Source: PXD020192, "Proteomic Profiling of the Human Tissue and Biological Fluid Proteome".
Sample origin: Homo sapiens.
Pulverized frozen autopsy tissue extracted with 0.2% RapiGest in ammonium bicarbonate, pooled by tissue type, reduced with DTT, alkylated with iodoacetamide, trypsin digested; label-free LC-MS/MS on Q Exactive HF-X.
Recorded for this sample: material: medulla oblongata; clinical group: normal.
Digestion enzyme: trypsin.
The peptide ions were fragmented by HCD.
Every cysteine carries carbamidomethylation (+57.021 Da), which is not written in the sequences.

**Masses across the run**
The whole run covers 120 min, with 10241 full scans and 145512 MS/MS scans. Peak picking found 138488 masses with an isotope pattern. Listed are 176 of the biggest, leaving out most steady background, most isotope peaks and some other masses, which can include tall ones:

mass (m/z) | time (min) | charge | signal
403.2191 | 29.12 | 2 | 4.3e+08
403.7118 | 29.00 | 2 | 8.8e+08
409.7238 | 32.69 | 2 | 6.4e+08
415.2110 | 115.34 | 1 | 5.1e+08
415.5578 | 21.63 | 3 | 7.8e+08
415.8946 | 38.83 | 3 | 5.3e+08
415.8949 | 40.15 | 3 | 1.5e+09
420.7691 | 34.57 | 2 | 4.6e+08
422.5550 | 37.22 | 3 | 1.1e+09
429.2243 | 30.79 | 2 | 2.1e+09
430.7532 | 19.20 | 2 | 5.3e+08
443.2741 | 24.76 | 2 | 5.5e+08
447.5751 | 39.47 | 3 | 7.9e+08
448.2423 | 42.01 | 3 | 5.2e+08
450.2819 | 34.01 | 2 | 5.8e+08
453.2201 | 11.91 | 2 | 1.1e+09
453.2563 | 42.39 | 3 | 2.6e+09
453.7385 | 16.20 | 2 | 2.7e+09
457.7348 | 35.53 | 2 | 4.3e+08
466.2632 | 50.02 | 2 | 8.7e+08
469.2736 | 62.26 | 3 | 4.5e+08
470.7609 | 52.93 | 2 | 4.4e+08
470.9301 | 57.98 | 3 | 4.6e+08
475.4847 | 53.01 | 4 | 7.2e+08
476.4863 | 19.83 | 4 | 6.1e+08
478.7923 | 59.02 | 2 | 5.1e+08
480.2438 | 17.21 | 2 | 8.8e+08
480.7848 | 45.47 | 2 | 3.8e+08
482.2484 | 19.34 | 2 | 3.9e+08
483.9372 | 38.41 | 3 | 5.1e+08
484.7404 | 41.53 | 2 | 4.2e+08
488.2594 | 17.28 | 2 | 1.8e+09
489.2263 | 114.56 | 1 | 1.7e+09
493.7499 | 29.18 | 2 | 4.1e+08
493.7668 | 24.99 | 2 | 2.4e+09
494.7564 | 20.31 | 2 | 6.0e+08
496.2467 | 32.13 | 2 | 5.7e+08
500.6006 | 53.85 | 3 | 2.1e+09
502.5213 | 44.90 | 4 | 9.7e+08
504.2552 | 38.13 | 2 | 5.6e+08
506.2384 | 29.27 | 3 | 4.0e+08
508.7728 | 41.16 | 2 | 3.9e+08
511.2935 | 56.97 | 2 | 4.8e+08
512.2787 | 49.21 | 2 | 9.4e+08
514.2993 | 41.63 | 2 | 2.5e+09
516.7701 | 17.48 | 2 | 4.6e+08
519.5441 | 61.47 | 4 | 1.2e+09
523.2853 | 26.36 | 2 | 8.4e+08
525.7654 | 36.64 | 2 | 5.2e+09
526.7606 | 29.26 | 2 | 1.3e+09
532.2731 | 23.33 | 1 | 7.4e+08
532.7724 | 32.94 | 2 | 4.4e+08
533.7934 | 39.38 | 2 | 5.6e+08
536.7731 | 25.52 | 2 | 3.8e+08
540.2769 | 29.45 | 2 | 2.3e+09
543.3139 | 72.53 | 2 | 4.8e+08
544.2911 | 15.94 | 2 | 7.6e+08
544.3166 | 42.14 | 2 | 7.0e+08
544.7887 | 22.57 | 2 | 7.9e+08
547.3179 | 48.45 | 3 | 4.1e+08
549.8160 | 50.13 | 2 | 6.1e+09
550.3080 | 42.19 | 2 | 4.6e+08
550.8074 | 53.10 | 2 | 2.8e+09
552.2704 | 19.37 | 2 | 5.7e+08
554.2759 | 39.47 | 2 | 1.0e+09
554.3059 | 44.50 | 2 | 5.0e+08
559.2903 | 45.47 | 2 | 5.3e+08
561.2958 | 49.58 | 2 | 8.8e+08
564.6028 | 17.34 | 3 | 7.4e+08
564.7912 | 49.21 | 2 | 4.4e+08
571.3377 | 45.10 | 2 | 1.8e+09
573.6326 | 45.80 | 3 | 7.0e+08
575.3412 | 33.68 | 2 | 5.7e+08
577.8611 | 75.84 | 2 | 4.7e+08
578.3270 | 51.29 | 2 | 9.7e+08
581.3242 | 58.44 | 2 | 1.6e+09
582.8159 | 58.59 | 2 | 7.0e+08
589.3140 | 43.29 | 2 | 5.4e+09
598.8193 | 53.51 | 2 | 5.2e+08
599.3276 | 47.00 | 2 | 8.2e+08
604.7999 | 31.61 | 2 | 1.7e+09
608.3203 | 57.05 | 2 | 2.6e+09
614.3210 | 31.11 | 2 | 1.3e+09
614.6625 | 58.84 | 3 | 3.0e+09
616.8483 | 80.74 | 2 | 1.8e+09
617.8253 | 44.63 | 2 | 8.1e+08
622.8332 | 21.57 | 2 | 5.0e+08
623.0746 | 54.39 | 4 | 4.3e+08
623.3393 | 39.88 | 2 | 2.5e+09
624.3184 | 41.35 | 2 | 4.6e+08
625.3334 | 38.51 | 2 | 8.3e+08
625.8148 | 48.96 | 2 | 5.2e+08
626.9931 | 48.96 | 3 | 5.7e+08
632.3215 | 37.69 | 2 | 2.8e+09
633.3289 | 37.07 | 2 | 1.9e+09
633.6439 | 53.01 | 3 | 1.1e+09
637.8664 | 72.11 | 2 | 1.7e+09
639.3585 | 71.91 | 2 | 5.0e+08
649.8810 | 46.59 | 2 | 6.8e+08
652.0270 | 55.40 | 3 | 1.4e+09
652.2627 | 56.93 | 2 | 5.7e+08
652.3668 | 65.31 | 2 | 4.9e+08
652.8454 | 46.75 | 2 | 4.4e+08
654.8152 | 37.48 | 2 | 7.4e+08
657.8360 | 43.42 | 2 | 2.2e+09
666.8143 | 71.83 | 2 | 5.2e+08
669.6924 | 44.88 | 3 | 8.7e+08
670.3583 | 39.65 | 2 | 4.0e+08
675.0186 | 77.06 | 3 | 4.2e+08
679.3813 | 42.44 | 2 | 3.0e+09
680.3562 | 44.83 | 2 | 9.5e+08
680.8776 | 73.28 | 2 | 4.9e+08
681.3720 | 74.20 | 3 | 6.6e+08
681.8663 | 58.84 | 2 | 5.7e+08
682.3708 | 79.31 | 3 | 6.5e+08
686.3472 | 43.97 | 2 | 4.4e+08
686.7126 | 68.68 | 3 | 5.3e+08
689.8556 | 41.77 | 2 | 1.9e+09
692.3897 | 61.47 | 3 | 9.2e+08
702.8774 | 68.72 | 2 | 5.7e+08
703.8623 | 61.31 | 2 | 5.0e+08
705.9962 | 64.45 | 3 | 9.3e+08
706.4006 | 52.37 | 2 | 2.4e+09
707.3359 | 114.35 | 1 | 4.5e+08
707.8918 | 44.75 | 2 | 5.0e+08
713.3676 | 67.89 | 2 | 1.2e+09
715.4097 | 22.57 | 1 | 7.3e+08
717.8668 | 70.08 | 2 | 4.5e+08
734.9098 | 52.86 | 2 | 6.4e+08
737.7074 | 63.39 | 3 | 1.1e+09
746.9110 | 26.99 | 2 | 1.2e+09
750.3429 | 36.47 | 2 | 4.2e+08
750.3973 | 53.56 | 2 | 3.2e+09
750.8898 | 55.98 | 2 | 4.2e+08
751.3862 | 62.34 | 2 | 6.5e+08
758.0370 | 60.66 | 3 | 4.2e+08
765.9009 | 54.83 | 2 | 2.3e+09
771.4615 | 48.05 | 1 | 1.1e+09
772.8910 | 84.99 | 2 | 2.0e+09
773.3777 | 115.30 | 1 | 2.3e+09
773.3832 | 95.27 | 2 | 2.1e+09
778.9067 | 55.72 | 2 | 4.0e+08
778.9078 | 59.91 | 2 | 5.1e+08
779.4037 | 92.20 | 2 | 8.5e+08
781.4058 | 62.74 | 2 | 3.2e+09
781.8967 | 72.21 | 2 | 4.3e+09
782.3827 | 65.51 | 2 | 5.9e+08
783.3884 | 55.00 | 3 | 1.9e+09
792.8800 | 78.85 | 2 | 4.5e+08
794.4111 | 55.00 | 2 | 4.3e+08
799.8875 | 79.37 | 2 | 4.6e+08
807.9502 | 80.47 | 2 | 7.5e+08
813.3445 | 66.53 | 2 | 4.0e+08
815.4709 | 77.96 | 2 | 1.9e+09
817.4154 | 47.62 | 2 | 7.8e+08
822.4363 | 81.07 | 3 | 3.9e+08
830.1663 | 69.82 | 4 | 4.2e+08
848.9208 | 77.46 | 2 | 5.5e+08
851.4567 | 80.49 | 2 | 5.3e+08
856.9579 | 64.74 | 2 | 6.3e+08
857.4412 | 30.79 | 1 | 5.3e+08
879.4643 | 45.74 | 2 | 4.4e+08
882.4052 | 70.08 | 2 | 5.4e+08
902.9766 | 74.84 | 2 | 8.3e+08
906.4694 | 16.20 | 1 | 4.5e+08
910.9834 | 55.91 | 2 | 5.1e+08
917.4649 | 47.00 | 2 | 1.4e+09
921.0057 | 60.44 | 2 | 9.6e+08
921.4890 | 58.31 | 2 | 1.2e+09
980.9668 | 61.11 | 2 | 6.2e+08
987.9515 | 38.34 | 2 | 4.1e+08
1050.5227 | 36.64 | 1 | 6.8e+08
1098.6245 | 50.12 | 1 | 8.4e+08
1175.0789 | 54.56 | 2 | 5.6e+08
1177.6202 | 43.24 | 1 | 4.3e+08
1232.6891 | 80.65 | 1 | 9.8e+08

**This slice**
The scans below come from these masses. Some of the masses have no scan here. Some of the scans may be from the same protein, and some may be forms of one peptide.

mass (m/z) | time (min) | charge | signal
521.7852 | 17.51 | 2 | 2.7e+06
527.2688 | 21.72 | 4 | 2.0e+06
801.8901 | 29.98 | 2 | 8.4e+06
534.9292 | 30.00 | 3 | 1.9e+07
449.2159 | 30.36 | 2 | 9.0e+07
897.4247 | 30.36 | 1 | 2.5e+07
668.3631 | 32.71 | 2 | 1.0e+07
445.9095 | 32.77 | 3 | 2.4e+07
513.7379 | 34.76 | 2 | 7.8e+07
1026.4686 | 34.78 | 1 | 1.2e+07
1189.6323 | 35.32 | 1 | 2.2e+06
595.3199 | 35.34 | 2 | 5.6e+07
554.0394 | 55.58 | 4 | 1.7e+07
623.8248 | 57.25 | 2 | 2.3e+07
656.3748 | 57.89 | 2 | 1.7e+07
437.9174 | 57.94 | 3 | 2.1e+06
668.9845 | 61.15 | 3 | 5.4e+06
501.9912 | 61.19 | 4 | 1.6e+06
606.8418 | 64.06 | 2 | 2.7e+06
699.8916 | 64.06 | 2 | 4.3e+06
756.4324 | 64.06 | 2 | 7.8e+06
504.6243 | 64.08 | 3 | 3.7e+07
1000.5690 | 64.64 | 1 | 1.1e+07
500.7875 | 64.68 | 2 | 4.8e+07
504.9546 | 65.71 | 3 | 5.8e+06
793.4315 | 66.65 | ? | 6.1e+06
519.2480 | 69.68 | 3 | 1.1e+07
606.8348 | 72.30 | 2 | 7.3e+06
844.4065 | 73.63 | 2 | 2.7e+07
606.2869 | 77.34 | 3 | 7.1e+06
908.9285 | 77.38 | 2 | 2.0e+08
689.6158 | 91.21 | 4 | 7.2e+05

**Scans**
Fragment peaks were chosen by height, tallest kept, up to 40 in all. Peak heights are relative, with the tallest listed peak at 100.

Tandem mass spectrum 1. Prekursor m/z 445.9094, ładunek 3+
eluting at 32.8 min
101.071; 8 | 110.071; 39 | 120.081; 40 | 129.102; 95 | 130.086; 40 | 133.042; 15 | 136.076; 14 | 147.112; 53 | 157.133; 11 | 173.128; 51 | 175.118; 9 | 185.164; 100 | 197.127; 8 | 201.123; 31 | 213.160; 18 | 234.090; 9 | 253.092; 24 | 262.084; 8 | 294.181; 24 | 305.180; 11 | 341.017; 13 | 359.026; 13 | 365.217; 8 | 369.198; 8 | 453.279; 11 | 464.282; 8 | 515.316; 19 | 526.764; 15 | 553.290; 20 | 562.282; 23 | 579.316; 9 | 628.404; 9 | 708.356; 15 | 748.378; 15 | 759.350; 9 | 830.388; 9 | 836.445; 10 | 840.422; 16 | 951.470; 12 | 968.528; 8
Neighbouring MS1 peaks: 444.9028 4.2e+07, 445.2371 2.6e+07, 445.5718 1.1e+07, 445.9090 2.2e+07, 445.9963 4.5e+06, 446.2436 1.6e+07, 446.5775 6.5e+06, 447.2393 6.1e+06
Peaks accounted for:
147.11,y1
294.18,y2
365.22,y3
464.28,y4
579.32,y5
708.36,y6
836.45,y7
951.47,y8
526.76,y9^2
562.28,y10^2
213.16,b2
129.10,y1-H2O
130.09,y1-NH3
185.16,a2
120.08,immonium F
Candidates, best first:
- VIATDKEDVAFK (prob. 0.99)
From: Malate dehydrogenase, cytoplasmic (MDH1, P40925)

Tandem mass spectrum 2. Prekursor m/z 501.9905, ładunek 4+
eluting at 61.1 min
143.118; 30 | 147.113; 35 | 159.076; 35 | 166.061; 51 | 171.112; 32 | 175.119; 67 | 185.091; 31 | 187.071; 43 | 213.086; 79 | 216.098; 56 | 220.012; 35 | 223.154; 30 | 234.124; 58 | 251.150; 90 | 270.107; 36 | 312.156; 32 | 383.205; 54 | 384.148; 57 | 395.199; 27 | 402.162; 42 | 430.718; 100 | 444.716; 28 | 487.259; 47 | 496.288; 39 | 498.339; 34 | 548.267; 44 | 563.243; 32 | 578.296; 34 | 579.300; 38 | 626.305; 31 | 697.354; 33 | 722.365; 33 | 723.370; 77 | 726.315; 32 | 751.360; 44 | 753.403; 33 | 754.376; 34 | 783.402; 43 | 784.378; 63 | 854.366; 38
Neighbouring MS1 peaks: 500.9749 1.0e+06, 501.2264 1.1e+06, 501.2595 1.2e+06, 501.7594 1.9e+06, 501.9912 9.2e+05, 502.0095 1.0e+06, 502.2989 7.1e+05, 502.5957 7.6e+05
Peaks accounted for:
175.12,y1
563.24,y5
854.37,y7
383.21,b3
496.29,b4
754.38,b6
402.16,y3-NH3
Candidates, best first:
- RPELEEIFHQYSGEDR (prob. 0.90)
From: 1-phosphatidylinositol 4,5-bisphosphate phosphodiesterase delta-3 (PLCD3, Q8N3E9)

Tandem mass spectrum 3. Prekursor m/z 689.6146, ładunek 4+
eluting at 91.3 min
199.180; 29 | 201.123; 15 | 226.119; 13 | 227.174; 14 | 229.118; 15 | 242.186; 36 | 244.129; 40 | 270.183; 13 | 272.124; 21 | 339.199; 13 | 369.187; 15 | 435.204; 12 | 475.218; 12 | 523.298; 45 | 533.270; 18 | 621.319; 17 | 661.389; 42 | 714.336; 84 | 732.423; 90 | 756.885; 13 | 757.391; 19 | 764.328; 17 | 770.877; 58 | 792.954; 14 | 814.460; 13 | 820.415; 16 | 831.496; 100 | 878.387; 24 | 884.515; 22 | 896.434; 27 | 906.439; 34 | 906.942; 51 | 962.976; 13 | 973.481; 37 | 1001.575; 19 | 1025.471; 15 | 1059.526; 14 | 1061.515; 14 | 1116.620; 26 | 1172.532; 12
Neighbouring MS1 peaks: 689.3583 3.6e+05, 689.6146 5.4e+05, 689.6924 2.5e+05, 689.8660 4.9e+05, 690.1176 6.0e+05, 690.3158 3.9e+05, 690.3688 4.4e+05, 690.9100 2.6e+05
Peaks accounted for:
661.39,y6
732.42,y7
831.50,y8
1116.62,y11
369.19,b3
896.43,b7
714.34,b12^2
770.88,b13^2
820.42,b14^2
906.44,b16^2
962.98,b17^2
814.46,y8-NH3
201.12,int(LS)
244.13,int(DK)
270.18,int(GIV)
272.12,int(VDG)
475.22,int(PFTE)
906.94,b16^2 iso1
Candidates, best first:
- RPDKHFDPFTEGIVDGIVANTLSVK (prob. 0.90)
From: 1-phosphatidylinositol 4,5-bisphosphate phosphodiesterase beta-1 (PLCB1, Q9NQ66)

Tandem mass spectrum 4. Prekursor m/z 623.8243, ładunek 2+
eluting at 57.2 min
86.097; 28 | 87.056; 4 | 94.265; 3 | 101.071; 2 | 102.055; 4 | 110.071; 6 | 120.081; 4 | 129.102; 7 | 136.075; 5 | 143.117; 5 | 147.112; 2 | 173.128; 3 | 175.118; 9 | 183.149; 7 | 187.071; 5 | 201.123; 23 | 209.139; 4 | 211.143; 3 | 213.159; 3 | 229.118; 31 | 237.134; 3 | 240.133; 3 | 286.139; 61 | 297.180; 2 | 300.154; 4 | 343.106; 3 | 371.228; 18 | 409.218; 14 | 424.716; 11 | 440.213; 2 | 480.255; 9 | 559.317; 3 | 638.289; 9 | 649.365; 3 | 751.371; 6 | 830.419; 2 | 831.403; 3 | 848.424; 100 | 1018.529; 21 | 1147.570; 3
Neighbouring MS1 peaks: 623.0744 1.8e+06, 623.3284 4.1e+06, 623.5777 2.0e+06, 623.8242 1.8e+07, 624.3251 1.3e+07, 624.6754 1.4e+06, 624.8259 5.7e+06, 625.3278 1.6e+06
Peaks accounted for:
175.12,y1
409.22,y3
638.29,y5
751.37,y6
848.42,y7
424.72,y7^2
1018.53,y9
1147.57,y10
229.12,b2
286.14,b3
830.42,y7-H2O
831.40,y7-NH3
201.12,a2
183.15,int(LP-CO)
187.07,int(EG)
211.14,int(LP)
300.15,int(EGL)
440.21,int(PIND)
86.10,immonium L/I
87.06,immonium N
102.06,immonium E
120.08,immonium F
Candidates, best first:
- VEGLPINDFSR (prob. 0.99)
From: Malate dehydrogenase, cytoplasmic (MDH1, P40925)

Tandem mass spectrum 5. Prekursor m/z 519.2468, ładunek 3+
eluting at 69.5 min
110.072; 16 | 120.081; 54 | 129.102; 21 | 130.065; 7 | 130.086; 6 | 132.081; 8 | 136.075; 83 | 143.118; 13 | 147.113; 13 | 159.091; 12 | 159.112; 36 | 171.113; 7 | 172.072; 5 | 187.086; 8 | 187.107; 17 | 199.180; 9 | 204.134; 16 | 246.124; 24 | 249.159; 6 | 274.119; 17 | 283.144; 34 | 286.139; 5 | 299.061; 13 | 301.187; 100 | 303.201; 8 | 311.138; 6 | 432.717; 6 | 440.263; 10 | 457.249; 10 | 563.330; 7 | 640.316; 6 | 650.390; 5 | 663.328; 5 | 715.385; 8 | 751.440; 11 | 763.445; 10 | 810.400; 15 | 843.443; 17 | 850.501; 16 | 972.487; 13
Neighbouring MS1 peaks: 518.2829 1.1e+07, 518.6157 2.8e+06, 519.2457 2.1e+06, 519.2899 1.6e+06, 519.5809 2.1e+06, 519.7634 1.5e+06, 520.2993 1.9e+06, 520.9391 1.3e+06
Peaks accounted for:
147.11,y1
204.13,y2
303.20,y3
440.26,y4
715.39,y6
843.44,y8
972.49,y9
311.14,b2
129.10,y1-H2O
130.09,y1-NH3
187.11,y2-NH3
283.14,a2
246.12,int(SW-CO)
274.12,int(SW)
110.07,immonium H
120.08,immonium F
136.08,immonium Y
159.09,immonium W
Candidates, best first:
- YFSWEGAFQHVGK (prob. 0.99)
From: Elongation factor 1-gamma (EEF1G, P26641)

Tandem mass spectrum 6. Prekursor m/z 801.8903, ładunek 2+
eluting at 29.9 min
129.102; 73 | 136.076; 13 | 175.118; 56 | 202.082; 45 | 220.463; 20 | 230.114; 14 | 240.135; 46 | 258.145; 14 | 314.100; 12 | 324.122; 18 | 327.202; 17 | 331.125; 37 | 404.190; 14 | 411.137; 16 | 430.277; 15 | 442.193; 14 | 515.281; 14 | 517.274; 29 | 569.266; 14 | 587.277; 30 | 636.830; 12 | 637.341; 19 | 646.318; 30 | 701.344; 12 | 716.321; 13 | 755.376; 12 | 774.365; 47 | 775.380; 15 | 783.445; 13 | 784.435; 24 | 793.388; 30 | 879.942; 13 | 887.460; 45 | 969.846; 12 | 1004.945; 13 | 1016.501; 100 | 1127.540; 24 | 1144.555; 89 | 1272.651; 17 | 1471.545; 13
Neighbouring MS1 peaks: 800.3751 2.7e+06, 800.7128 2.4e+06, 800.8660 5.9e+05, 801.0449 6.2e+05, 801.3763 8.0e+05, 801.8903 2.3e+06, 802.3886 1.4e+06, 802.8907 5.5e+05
Peaks accounted for:
175.12,y1
404.19,y3
517.27,y4
646.32,y5
774.37,y6
887.46,y7
1016.50,y8
1144.56,y9
1272.65,y10
636.83,y10^2
701.34,y11^2
202.08,b2
331.13,b3
587.28,b5
716.32,b6
1127.54,y9-NH3
314.10,b3-NH3
442.19,b4-NH3
569.27,b5-H2O
793.39,prec-NH3^2
240.14,int(EK-H2O)
258.15,int(EK)
Candidates, best first:
- SNEKQELQELNDR (prob. 0.99)
From: Peripherin (PRPH, P41219)

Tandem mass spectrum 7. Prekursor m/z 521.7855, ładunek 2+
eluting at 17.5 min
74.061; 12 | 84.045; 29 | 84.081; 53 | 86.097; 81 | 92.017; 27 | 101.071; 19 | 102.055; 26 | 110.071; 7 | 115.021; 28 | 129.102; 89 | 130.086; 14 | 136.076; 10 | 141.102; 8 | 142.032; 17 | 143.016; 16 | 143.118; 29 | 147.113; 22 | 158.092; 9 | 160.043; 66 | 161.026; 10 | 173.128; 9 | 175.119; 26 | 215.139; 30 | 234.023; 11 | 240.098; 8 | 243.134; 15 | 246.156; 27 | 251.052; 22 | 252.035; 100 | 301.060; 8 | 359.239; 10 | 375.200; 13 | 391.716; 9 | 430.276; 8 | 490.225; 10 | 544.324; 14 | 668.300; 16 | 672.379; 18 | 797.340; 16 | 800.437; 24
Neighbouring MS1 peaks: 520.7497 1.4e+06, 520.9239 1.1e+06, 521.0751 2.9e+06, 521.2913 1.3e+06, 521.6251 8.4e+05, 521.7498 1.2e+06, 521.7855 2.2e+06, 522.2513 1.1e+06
Peaks accounted for:
175.12,y1
359.24,y3
430.28,y4
544.32,y5
672.38,y6
800.44,y7
243.13,b2
158.09,y1-NH3
215.14,a2
84.05,immonium E-H2O
86.10,immonium L/I
101.07,immonium Q
102.06,immonium E
Candidates, best first:
- LEQQNAALR (prob. 0.99)
From: Peripherin (PRPH, P41219)

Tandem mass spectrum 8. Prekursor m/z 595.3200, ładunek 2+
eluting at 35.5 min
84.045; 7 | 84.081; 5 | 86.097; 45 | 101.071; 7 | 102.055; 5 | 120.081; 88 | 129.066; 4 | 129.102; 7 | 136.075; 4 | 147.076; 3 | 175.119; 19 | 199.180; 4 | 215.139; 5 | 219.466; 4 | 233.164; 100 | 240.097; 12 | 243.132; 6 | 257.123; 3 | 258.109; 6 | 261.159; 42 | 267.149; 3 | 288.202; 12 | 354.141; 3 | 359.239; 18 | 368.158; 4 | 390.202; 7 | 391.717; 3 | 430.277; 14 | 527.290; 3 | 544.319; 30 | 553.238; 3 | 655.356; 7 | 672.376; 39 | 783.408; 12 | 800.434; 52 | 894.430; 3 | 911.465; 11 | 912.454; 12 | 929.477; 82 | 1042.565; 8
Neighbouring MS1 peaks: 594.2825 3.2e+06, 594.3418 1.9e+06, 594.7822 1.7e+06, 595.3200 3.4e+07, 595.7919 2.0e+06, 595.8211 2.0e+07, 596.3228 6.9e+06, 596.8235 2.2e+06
Compared with scan 7, the neutral mass is about 147.07 Da heavier. The peaks in common include that scan's y1, y3, y4, y5, y6 and y7. Moved by the same mass: that scan's b2 to 390.20 (b3 here).
Peaks accounted for:
175.12,y1
288.20,y2
359.24,y3
430.28,y4
544.32,y5
672.38,y6
800.43,y7
929.48,y8
1042.57,y9
261.16,b2
390.20,b3
527.29,y5-NH3
655.36,y6-NH3
783.41,y7-NH3
911.47,y8-H2O
912.45,y8-NH3
233.16,a2
215.14,int(LE-CO)
240.10,int(EQ-H2O)
243.13,int(LE)
257.12,int(QQ)
258.11,int(EQ)
84.05,immonium E-H2O
86.10,immonium L/I
101.07,immonium Q
102.06,immonium E
120.08,immonium F
Candidates, best first:
- FLEQQNAALR (prob. 0.99)
From: Peripherin (PRPH, P41219)

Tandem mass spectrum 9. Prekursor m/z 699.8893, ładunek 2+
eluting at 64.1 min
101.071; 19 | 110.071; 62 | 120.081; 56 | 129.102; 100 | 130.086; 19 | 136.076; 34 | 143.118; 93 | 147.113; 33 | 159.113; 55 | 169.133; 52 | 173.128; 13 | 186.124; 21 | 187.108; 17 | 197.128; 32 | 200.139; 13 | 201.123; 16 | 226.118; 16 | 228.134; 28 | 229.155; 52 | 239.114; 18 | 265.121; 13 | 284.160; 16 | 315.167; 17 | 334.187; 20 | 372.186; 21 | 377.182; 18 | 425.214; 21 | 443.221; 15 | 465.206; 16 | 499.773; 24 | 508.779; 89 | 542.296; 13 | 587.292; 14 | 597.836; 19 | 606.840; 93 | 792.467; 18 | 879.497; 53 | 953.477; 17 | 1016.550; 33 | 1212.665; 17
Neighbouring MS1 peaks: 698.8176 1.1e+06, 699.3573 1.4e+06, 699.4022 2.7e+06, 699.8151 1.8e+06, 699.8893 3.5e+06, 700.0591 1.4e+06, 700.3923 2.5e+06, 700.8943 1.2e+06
Peaks accounted for:
147.11,y1
792.47,y7
879.50,y8
1016.55,y9
508.78,y9^2
1212.67,y11
606.84,y11^2
187.11,b2
284.16,b3
129.10,y1-H2O
130.09,y1-NH3
499.77,y9-H2O^2
597.84,y11-H2O^2
159.11,a2
169.13,int(VP-CO)
173.13,int(SL-CO)
197.13,int(VP)
200.14,int(LN-CO)
201.12,int(SL)
228.13,int(LN)
315.17,int(SLN)
334.19,int(PVH)
110.07,immonium H
120.08,immonium F
Candidates, best first:
- SVPVHSFASLNIK (prob. 0.99)
From: Peripherin (PRPH, P41219)

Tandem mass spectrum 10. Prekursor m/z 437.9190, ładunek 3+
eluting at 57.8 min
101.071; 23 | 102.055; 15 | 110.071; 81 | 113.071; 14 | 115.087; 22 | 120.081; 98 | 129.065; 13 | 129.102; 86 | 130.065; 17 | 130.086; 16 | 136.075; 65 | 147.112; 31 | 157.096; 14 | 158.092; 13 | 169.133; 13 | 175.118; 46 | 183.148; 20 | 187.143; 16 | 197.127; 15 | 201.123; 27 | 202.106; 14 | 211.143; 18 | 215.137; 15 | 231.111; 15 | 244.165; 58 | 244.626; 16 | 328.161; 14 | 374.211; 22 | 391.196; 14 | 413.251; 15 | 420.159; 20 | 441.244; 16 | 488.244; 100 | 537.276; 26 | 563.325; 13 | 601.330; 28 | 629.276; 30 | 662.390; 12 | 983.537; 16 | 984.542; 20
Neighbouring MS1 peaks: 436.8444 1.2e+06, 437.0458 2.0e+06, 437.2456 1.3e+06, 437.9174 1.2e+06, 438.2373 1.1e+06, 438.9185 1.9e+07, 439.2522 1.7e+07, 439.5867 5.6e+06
Peaks accounted for:
175.12,y1
391.20,y3
488.24,y4
244.63,y4^2
601.33,y5
129.07,b2
328.16,b5
441.24,b6
158.09,y1-NH3
101.07,a2
413.25,a6
102.06,immonium E
Candidates, best first:
- AGAGALLRLPSER selected as M+1 (prob. 0.90)
From: Peripherin (PRPH, P41219)

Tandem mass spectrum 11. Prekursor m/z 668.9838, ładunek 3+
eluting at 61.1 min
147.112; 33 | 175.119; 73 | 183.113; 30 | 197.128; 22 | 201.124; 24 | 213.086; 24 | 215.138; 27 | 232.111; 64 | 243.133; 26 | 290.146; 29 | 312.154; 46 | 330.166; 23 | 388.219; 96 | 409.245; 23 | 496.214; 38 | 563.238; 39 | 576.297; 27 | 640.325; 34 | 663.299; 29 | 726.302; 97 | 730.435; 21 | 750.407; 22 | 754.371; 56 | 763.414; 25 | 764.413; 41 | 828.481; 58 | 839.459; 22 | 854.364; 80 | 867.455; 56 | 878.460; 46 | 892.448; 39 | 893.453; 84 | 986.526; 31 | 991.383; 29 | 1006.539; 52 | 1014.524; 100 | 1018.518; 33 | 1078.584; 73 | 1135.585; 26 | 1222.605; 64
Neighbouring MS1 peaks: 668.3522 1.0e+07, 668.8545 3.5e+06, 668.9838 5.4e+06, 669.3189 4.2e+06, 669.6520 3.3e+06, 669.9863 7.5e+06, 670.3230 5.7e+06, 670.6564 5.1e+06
The same neutral mass as scan 2, in a different charge state and at about the same time. Shared peaks include scan 2's b6, y1, y5 and y7.
Peaks accounted for:
175.12,y1
290.15,y2
563.24,y5
726.30,y6
854.36,y7
496.21,y8^2
754.37,b6
867.46,b7
1014.52,b8
576.30,b9^2
640.33,b10^2
839.46,a7
986.53,a8
Candidates, best first:
- RPELEEIFHQYSGEDR (prob. 0.99)
From: 1-phosphatidylinositol 4,5-bisphosphate phosphodiesterase delta-3 (PLCD3, Q8N3E9)

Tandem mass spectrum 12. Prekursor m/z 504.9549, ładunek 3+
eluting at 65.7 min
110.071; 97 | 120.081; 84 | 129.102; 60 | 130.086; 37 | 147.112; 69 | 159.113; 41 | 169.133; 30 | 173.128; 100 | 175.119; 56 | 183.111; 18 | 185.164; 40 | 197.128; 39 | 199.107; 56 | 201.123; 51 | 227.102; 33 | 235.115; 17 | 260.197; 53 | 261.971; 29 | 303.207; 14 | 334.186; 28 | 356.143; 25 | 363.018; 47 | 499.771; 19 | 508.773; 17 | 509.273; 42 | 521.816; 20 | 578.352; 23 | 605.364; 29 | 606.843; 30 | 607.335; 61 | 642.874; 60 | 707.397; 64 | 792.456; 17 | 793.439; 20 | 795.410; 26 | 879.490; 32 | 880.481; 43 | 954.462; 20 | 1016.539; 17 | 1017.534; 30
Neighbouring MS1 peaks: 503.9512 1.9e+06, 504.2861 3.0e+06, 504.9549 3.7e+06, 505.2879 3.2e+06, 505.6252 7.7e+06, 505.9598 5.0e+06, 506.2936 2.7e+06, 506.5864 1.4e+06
Peaks accounted for:
147.11,y1
260.20,y2
793.44,y7
880.48,y8
1017.53,y9
509.27,y9^2
607.34,y11^2
201.12,b2
129.10,y1-H2O
130.09,y1-NH3
183.11,b2-H2O
173.13,a2
169.13,int(VP-CO)
197.13,int(VP)
334.19,int(PVH)
110.07,immonium H
120.08,immonium F
Candidates, best first:
- ISVPVHSFASLN[+0.9840]IK (prob. 0.95)
From: Peripherin (PRPH, P41219)

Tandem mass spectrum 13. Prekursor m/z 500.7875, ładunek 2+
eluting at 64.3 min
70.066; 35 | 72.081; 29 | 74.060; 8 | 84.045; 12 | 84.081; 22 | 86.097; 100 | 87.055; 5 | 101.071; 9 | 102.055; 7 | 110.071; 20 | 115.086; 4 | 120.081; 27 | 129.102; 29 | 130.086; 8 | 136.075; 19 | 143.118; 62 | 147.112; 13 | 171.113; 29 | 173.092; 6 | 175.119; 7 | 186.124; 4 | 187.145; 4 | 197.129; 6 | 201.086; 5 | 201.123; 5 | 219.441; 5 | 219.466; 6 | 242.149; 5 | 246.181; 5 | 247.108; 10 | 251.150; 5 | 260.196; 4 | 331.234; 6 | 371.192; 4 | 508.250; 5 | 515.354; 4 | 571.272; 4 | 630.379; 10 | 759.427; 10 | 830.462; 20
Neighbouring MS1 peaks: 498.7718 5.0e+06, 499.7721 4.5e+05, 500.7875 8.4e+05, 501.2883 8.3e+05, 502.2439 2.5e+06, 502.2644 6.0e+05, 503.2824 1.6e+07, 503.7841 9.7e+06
Peaks accounted for:
147.11,y1
260.20,y2
331.23,y3
515.35,y5
630.38,y6
759.43,y7
830.46,y8
171.11,b2
242.15,b3
371.19,b4
129.10,y1-H2O
130.09,y1-NH3
143.12,a2
173.09,int(AE-CO)
201.09,int(AE)
84.05,immonium E-H2O
84.08,immonium K-NH3
86.10,immonium L/I
102.06,immonium E
Candidates, best first:
- GLAEDLAALK (prob. 0.99)
From: Peripherin (PRPH, P41219)

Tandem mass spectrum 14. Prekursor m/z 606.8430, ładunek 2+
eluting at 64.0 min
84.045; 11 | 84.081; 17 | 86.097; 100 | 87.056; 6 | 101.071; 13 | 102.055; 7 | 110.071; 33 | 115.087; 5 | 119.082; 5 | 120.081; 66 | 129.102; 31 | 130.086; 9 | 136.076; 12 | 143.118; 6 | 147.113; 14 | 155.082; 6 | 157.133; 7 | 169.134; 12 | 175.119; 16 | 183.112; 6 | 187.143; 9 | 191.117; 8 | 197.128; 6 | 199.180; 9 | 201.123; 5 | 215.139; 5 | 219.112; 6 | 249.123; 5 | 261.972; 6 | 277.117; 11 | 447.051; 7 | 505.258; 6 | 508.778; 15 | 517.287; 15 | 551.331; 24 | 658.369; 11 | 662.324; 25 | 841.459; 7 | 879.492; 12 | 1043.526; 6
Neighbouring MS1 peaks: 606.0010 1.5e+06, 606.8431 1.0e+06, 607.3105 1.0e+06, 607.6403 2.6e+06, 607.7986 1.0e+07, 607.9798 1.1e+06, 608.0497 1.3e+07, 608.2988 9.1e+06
Relative to scan 9, the neutral mass is about 186.09 Da lighter. The two peak together, so the shorter may have broken off the longer in the ion source. The peaks in common include that scan's y1, y8 and y9^2.
Peaks accounted for:
147.11,y1
879.49,y8
508.78,y9^2
197.13,b2
129.10,y1-H2O
130.09,y1-NH3
169.13,a2
183.11,int(SL-H2O)
191.12,int(FA-CO)
201.12,int(SL)
219.11,int(FA)
84.08,immonium K-NH3
86.10,immonium L/I
87.06,immonium N
110.07,immonium H
120.08,immonium F
Candidates, best first:
- PVHSFASLNIK (prob. 0.55)
From: Peripherin (PRPH, P41219), if the peptide is right

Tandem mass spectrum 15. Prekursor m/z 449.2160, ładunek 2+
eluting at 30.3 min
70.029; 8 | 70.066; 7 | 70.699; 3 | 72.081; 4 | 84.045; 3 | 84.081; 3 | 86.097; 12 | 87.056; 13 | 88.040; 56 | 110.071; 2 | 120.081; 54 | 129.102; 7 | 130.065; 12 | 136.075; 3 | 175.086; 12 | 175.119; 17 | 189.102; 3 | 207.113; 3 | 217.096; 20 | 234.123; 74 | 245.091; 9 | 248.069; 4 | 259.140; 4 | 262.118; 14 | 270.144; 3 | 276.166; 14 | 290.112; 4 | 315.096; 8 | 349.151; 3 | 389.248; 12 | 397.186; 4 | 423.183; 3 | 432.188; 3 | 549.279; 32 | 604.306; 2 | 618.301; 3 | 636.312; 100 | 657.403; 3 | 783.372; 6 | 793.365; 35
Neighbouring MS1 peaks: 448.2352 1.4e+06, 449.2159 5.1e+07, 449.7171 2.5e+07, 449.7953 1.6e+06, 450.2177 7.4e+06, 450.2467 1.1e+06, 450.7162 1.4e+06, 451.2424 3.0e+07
Peaks accounted for:
175.12,y1
276.17,y2
389.25,y3
549.28,y4
636.31,y5
783.37,y6
262.12,b2
349.15,b3
259.14,y2-NH3
618.30,y5-H2O
245.09,b2-NH3
87.06,a1
234.12,a2
248.07,int(SC)
86.10,immonium L/I
120.08,immonium F
Candidates, best first:
- NFSCLTR (prob. 0.99)
From: Malate dehydrogenase, cytoplasmic (MDH1, P40925)

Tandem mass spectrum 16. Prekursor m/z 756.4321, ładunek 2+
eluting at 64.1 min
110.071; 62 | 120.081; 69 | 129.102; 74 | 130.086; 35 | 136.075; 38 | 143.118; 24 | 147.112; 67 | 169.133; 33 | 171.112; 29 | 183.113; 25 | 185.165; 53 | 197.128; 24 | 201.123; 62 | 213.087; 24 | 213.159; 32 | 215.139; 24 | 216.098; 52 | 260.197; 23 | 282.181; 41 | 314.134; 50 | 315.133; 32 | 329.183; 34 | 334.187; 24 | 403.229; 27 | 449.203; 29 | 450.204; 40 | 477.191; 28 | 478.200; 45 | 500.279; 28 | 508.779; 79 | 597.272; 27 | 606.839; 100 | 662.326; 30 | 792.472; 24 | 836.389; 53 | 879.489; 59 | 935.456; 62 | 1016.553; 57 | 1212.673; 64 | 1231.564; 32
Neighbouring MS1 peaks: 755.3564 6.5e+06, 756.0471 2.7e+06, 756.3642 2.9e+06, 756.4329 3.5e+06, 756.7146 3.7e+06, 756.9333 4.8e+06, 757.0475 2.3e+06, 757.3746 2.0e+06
Against scan 12, the neutral mass is about 0.99 Da lighter. Recurring here: that scan's b2, y1 and y2. Shifted by that mass, divided by the ion's charge: that scan's y8 to 879.49, y9 to 1016.55, y9^2 to 508.78, y11^2 to 606.84.
Peaks accounted for:
147.11,y1
260.20,y2
879.49,y8
1016.55,y9
508.78,y9^2
1212.67,y11
606.84,y11^2
201.12,b2
129.10,y1-H2O
130.09,y1-NH3
183.11,b2-H2O
282.18,b3-H2O
169.13,int(VP-CO)
197.13,int(VP)
334.19,int(PVH)
110.07,immonium H
120.08,immonium F
Candidates, best first:
- ISVPVHSFASLNIK (prob. 0.99)
From: Peripherin (PRPH, P41219)

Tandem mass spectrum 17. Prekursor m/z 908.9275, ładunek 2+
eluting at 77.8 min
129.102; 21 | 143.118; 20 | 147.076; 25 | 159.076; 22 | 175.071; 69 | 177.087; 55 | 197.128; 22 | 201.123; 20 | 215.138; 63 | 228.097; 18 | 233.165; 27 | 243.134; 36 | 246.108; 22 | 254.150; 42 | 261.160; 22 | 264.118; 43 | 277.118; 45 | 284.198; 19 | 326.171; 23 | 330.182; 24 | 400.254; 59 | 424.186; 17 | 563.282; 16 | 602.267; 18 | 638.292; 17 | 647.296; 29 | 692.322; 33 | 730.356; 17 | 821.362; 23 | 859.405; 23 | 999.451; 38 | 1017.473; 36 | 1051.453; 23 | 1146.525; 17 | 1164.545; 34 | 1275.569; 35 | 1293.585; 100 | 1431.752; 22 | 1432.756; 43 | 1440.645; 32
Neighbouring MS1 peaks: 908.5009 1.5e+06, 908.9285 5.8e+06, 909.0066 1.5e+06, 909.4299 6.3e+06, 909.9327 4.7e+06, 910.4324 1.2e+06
Peaks accounted for:
177.09,y2
264.12,y3
243.13,b2
602.27,b5
730.36,b6
859.41,b7
1017.47,b9
1164.55,b10
1293.59,b11
647.30,b11^2
1440.65,b12
159.08,y2-H2O
246.11,y3-H2O
326.17,b3-H2O
1146.53,b10-H2O
1275.57,b11-H2O
638.29,b11-H2O^2
215.14,a2
147.08,int(SS-CO)
175.07,int(SS)
201.12,int(LS)
233.17,int(FL-CO)
261.16,int(FL)
277.12,int(FE)
424.19,int(FEF)
Candidates, best first:
- ELTEEKESAFEFLSSA (prob. 0.99)
From: Malate dehydrogenase, cytoplasmic (MDH1, P40925)

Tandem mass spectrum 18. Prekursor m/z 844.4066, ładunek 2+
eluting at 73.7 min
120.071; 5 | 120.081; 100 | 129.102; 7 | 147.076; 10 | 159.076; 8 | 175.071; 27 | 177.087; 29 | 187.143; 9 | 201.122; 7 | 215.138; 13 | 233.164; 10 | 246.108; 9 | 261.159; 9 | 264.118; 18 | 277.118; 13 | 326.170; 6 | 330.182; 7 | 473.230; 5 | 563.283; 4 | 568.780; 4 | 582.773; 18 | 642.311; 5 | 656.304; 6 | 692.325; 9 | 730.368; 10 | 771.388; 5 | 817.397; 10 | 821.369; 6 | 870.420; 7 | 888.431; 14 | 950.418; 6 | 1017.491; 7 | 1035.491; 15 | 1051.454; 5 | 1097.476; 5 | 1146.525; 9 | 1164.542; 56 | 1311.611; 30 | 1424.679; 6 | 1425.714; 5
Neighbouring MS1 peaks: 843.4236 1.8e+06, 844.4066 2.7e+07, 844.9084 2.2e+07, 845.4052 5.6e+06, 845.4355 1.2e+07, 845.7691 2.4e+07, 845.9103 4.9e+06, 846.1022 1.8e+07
Compared with scan 17, the neutral mass is about 129.04 Da lighter. Recurring here: scan 17's y2 and y3. Moved by the same mass: scan 17's b5 to 473.23 (b4 here), b7 to 730.37 (b6 here), b9 to 888.43 (b8 here), b10 to 1035.49 (b9 here), b11 to 1164.54 (b10 here).
Peaks accounted for:
177.09,y2
264.12,y3
215.14,b2
473.23,b4
730.37,b6
817.40,b7
888.43,b8
1035.49,b9
1164.54,b10
582.77,b10^2
1311.61,b11
656.30,b11^2
1424.68,b12
159.08,y2-H2O
246.11,y3-H2O
326.17,b3-H2O
870.42,b8-H2O
1017.49,b9-H2O
1146.53,b10-H2O
187.14,a2
147.08,int(SS-CO)
175.07,int(SS)
201.12,int(LS)
233.16,int(FL-CO)
261.16,int(FL)
277.12,int(FE)
120.08,immonium F
Candidates, best first:
- LTEEKESAFEFLSSA (prob. 0.99)
From: Malate dehydrogenase, cytoplasmic (MDH1, P40925)

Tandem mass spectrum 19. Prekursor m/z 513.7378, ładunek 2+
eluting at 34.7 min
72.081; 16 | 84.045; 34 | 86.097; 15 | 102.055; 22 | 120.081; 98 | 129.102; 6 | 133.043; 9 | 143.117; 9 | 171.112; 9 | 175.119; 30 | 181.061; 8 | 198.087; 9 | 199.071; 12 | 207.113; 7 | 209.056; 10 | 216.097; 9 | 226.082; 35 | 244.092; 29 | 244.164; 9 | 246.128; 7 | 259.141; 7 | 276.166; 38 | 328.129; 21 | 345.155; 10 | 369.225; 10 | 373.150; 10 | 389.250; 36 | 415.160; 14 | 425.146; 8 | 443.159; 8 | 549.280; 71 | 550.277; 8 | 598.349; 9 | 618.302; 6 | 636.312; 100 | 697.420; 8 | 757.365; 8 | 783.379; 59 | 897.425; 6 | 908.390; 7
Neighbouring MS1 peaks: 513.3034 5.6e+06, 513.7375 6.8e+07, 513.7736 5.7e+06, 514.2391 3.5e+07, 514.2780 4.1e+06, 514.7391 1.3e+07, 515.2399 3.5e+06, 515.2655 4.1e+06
Relative to scan 15, this peptide measures about 129.04 Da heavier. The peaks in common include that scan's y1, y2, y3, y4, y5 and y6.
Peaks accounted for:
175.12,y1
276.17,y2
389.25,y3
549.28,y4
636.31,y5
783.38,y6
897.43,y7
244.09,b2
259.14,y2-NH3
618.30,y5-H2O
226.08,b2-H2O
373.15,b3-H2O
102.06,a1
216.10,a2
84.05,immonium E-H2O
86.10,immonium L/I
120.08,immonium F
133.04,immonium C(cam)
Candidates, best first:
- ENFSCLTR (prob. 0.99)
From: Malate dehydrogenase, cytoplasmic (MDH1, P40925)

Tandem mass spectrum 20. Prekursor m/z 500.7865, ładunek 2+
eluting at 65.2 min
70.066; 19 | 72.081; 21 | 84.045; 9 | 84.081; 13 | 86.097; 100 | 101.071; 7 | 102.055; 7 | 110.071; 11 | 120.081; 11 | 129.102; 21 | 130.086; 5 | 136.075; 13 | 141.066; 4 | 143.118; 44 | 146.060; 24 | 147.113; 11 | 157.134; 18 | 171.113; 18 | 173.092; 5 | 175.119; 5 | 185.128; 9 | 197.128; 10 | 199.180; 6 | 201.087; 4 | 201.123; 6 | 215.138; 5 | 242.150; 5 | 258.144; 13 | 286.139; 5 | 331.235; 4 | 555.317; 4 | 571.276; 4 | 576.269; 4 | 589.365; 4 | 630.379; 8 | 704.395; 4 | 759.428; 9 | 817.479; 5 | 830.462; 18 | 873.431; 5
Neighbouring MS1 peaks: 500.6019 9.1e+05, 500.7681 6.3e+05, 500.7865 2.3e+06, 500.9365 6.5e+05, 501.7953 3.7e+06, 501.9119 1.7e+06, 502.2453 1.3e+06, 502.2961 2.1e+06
Same precursor as scan 13. Recurring here: that scan's b2, b3, y1, y3, y6, y7 and y8.
Peaks accounted for:
147.11,y1
331.24,y3
630.38,y6
759.43,y7
830.46,y8
171.11,b2
242.15,b3
129.10,y1-H2O
130.09,y1-NH3
143.12,a2
157.13,int(LA-CO)
173.09,int(AE-CO)
185.13,int(LA)
201.09,int(AE)
84.05,immonium E-H2O
84.08,immonium K-NH3
86.10,immonium L/I
102.06,immonium E
Candidates, best first:
- GLAEDLAALK (prob. 0.99)
From: Peripherin (PRPH, P41219)

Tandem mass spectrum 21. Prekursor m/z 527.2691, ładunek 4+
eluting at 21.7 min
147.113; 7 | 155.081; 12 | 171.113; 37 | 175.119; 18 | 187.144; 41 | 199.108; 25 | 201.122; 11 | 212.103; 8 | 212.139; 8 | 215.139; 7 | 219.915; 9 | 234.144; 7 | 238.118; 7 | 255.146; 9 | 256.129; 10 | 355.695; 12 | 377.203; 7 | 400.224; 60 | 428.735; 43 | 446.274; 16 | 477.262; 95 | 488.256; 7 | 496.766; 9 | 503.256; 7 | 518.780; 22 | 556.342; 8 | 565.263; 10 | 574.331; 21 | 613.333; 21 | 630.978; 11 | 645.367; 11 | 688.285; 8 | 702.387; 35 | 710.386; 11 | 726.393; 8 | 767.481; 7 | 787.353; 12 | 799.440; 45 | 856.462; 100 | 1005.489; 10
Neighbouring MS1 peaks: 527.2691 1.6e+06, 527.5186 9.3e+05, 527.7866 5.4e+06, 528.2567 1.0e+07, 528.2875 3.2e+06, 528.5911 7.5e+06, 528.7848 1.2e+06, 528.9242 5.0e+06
Peaks accounted for: no assignments
Candidates, best first: unassigned

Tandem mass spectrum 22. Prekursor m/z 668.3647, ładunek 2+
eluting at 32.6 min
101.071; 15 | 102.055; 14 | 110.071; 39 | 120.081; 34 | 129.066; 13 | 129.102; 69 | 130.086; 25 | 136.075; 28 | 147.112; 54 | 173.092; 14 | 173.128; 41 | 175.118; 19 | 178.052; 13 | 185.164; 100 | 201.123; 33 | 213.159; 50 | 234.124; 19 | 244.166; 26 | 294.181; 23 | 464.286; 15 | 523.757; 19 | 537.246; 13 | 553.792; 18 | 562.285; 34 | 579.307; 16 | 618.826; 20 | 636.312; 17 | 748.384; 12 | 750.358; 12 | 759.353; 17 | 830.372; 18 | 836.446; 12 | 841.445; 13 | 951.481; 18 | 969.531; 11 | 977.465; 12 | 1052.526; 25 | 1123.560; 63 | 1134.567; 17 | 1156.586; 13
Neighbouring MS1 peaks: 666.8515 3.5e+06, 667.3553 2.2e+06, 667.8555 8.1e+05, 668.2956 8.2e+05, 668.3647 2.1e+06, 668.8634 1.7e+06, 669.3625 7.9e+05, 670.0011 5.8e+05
Same neutral mass as scan 1, in a different charge state and at about the same time. Shared peaks include scan 1's b2, y1, y2, y4, y5, y7, y8 and y10^2.
Peaks accounted for:
147.11,y1
294.18,y2
464.29,y4
579.31,y5
836.45,y7
951.48,y8
1052.53,y9
1123.56,y10
562.29,y10^2
618.83,y11^2
213.16,b2
129.10,y1-H2O
130.09,y1-NH3
185.16,a2
173.09,int(AT)
102.06,immonium E
120.08,immonium F
Candidates, best first:
- VIATDKEDVAFK (prob. 0.99)
From: Malate dehydrogenase, cytoplasmic (MDH1, P40925)

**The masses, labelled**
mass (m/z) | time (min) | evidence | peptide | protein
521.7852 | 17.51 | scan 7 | LEQQNAALR | PRPH
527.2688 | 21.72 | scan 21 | no label | -
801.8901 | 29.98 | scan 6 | SNEKQELQELNDR | PRPH
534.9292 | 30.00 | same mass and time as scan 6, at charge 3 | SNEKQELQELNDR | PRPH
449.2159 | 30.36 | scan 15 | NFSCLTR | MDH1
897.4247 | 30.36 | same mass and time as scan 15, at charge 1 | NFSCLTR | MDH1
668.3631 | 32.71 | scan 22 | VIATDKEDVAFK | MDH1
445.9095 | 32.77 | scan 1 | VIATDKEDVAFK | MDH1
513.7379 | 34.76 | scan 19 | ENFSCLTR | MDH1
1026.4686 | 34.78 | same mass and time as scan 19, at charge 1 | ENFSCLTR | MDH1
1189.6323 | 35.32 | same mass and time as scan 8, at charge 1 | FLEQQNAALR | PRPH
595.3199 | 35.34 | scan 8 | FLEQQNAALR | PRPH
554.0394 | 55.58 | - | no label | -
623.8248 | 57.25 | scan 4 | VEGLPINDFSR | MDH1
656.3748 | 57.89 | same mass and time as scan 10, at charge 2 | AGAGALLRLPSER selected as M+1 | PRPH
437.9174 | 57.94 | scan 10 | AGAGALLRLPSER selected as M+1 | PRPH
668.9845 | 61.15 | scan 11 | RPELEEIFHQYSGEDR | PLCD3
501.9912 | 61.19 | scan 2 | RPELEEIFHQYSGEDR | PLCD3
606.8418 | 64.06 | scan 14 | PVHSFASLNIK (uncertain) | PRPH, if the peptide is right
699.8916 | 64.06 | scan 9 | SVPVHSFASLNIK | PRPH
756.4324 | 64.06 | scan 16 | ISVPVHSFASLNIK | PRPH
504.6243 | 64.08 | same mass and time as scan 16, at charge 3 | ISVPVHSFASLNIK | PRPH
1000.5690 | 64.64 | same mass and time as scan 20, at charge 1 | GLAEDLAALK | PRPH
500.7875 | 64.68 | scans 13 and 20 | GLAEDLAALK | PRPH
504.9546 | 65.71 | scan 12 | ISVPVHSFASLN[+0.9840]IK | PRPH
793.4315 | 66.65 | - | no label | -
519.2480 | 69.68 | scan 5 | YFSWEGAFQHVGK | EEF1G
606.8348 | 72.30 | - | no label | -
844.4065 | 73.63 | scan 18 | LTEEKESAFEFLSSA | MDH1
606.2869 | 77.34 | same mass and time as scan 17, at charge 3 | ELTEEKESAFEFLSSA | MDH1
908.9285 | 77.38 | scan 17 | ELTEEKESAFEFLSSA | MDH1
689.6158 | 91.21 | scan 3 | RPDKHFDPFTEGIVDGIVANTLSVK | PLCB1

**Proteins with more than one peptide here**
- Scans 1, 4, 15, 17, 18, 19 and 22: 6 peptides of Malate dehydrogenase, cytoplasmic (MDH1, P40925). These scans cover residues 68-79, 150-157, 300-310 and 319-334 of its 334 residues.
- Scans 6, 7, 8, 9, 10, 12, 13, 16 and 20: 7 peptides of Peripherin (PRPH, P41219). These scans cover residues 65-77, 95-107, 117-126, 171-180 and 407-420 of its 470 residues. Scan 14 may belong here too.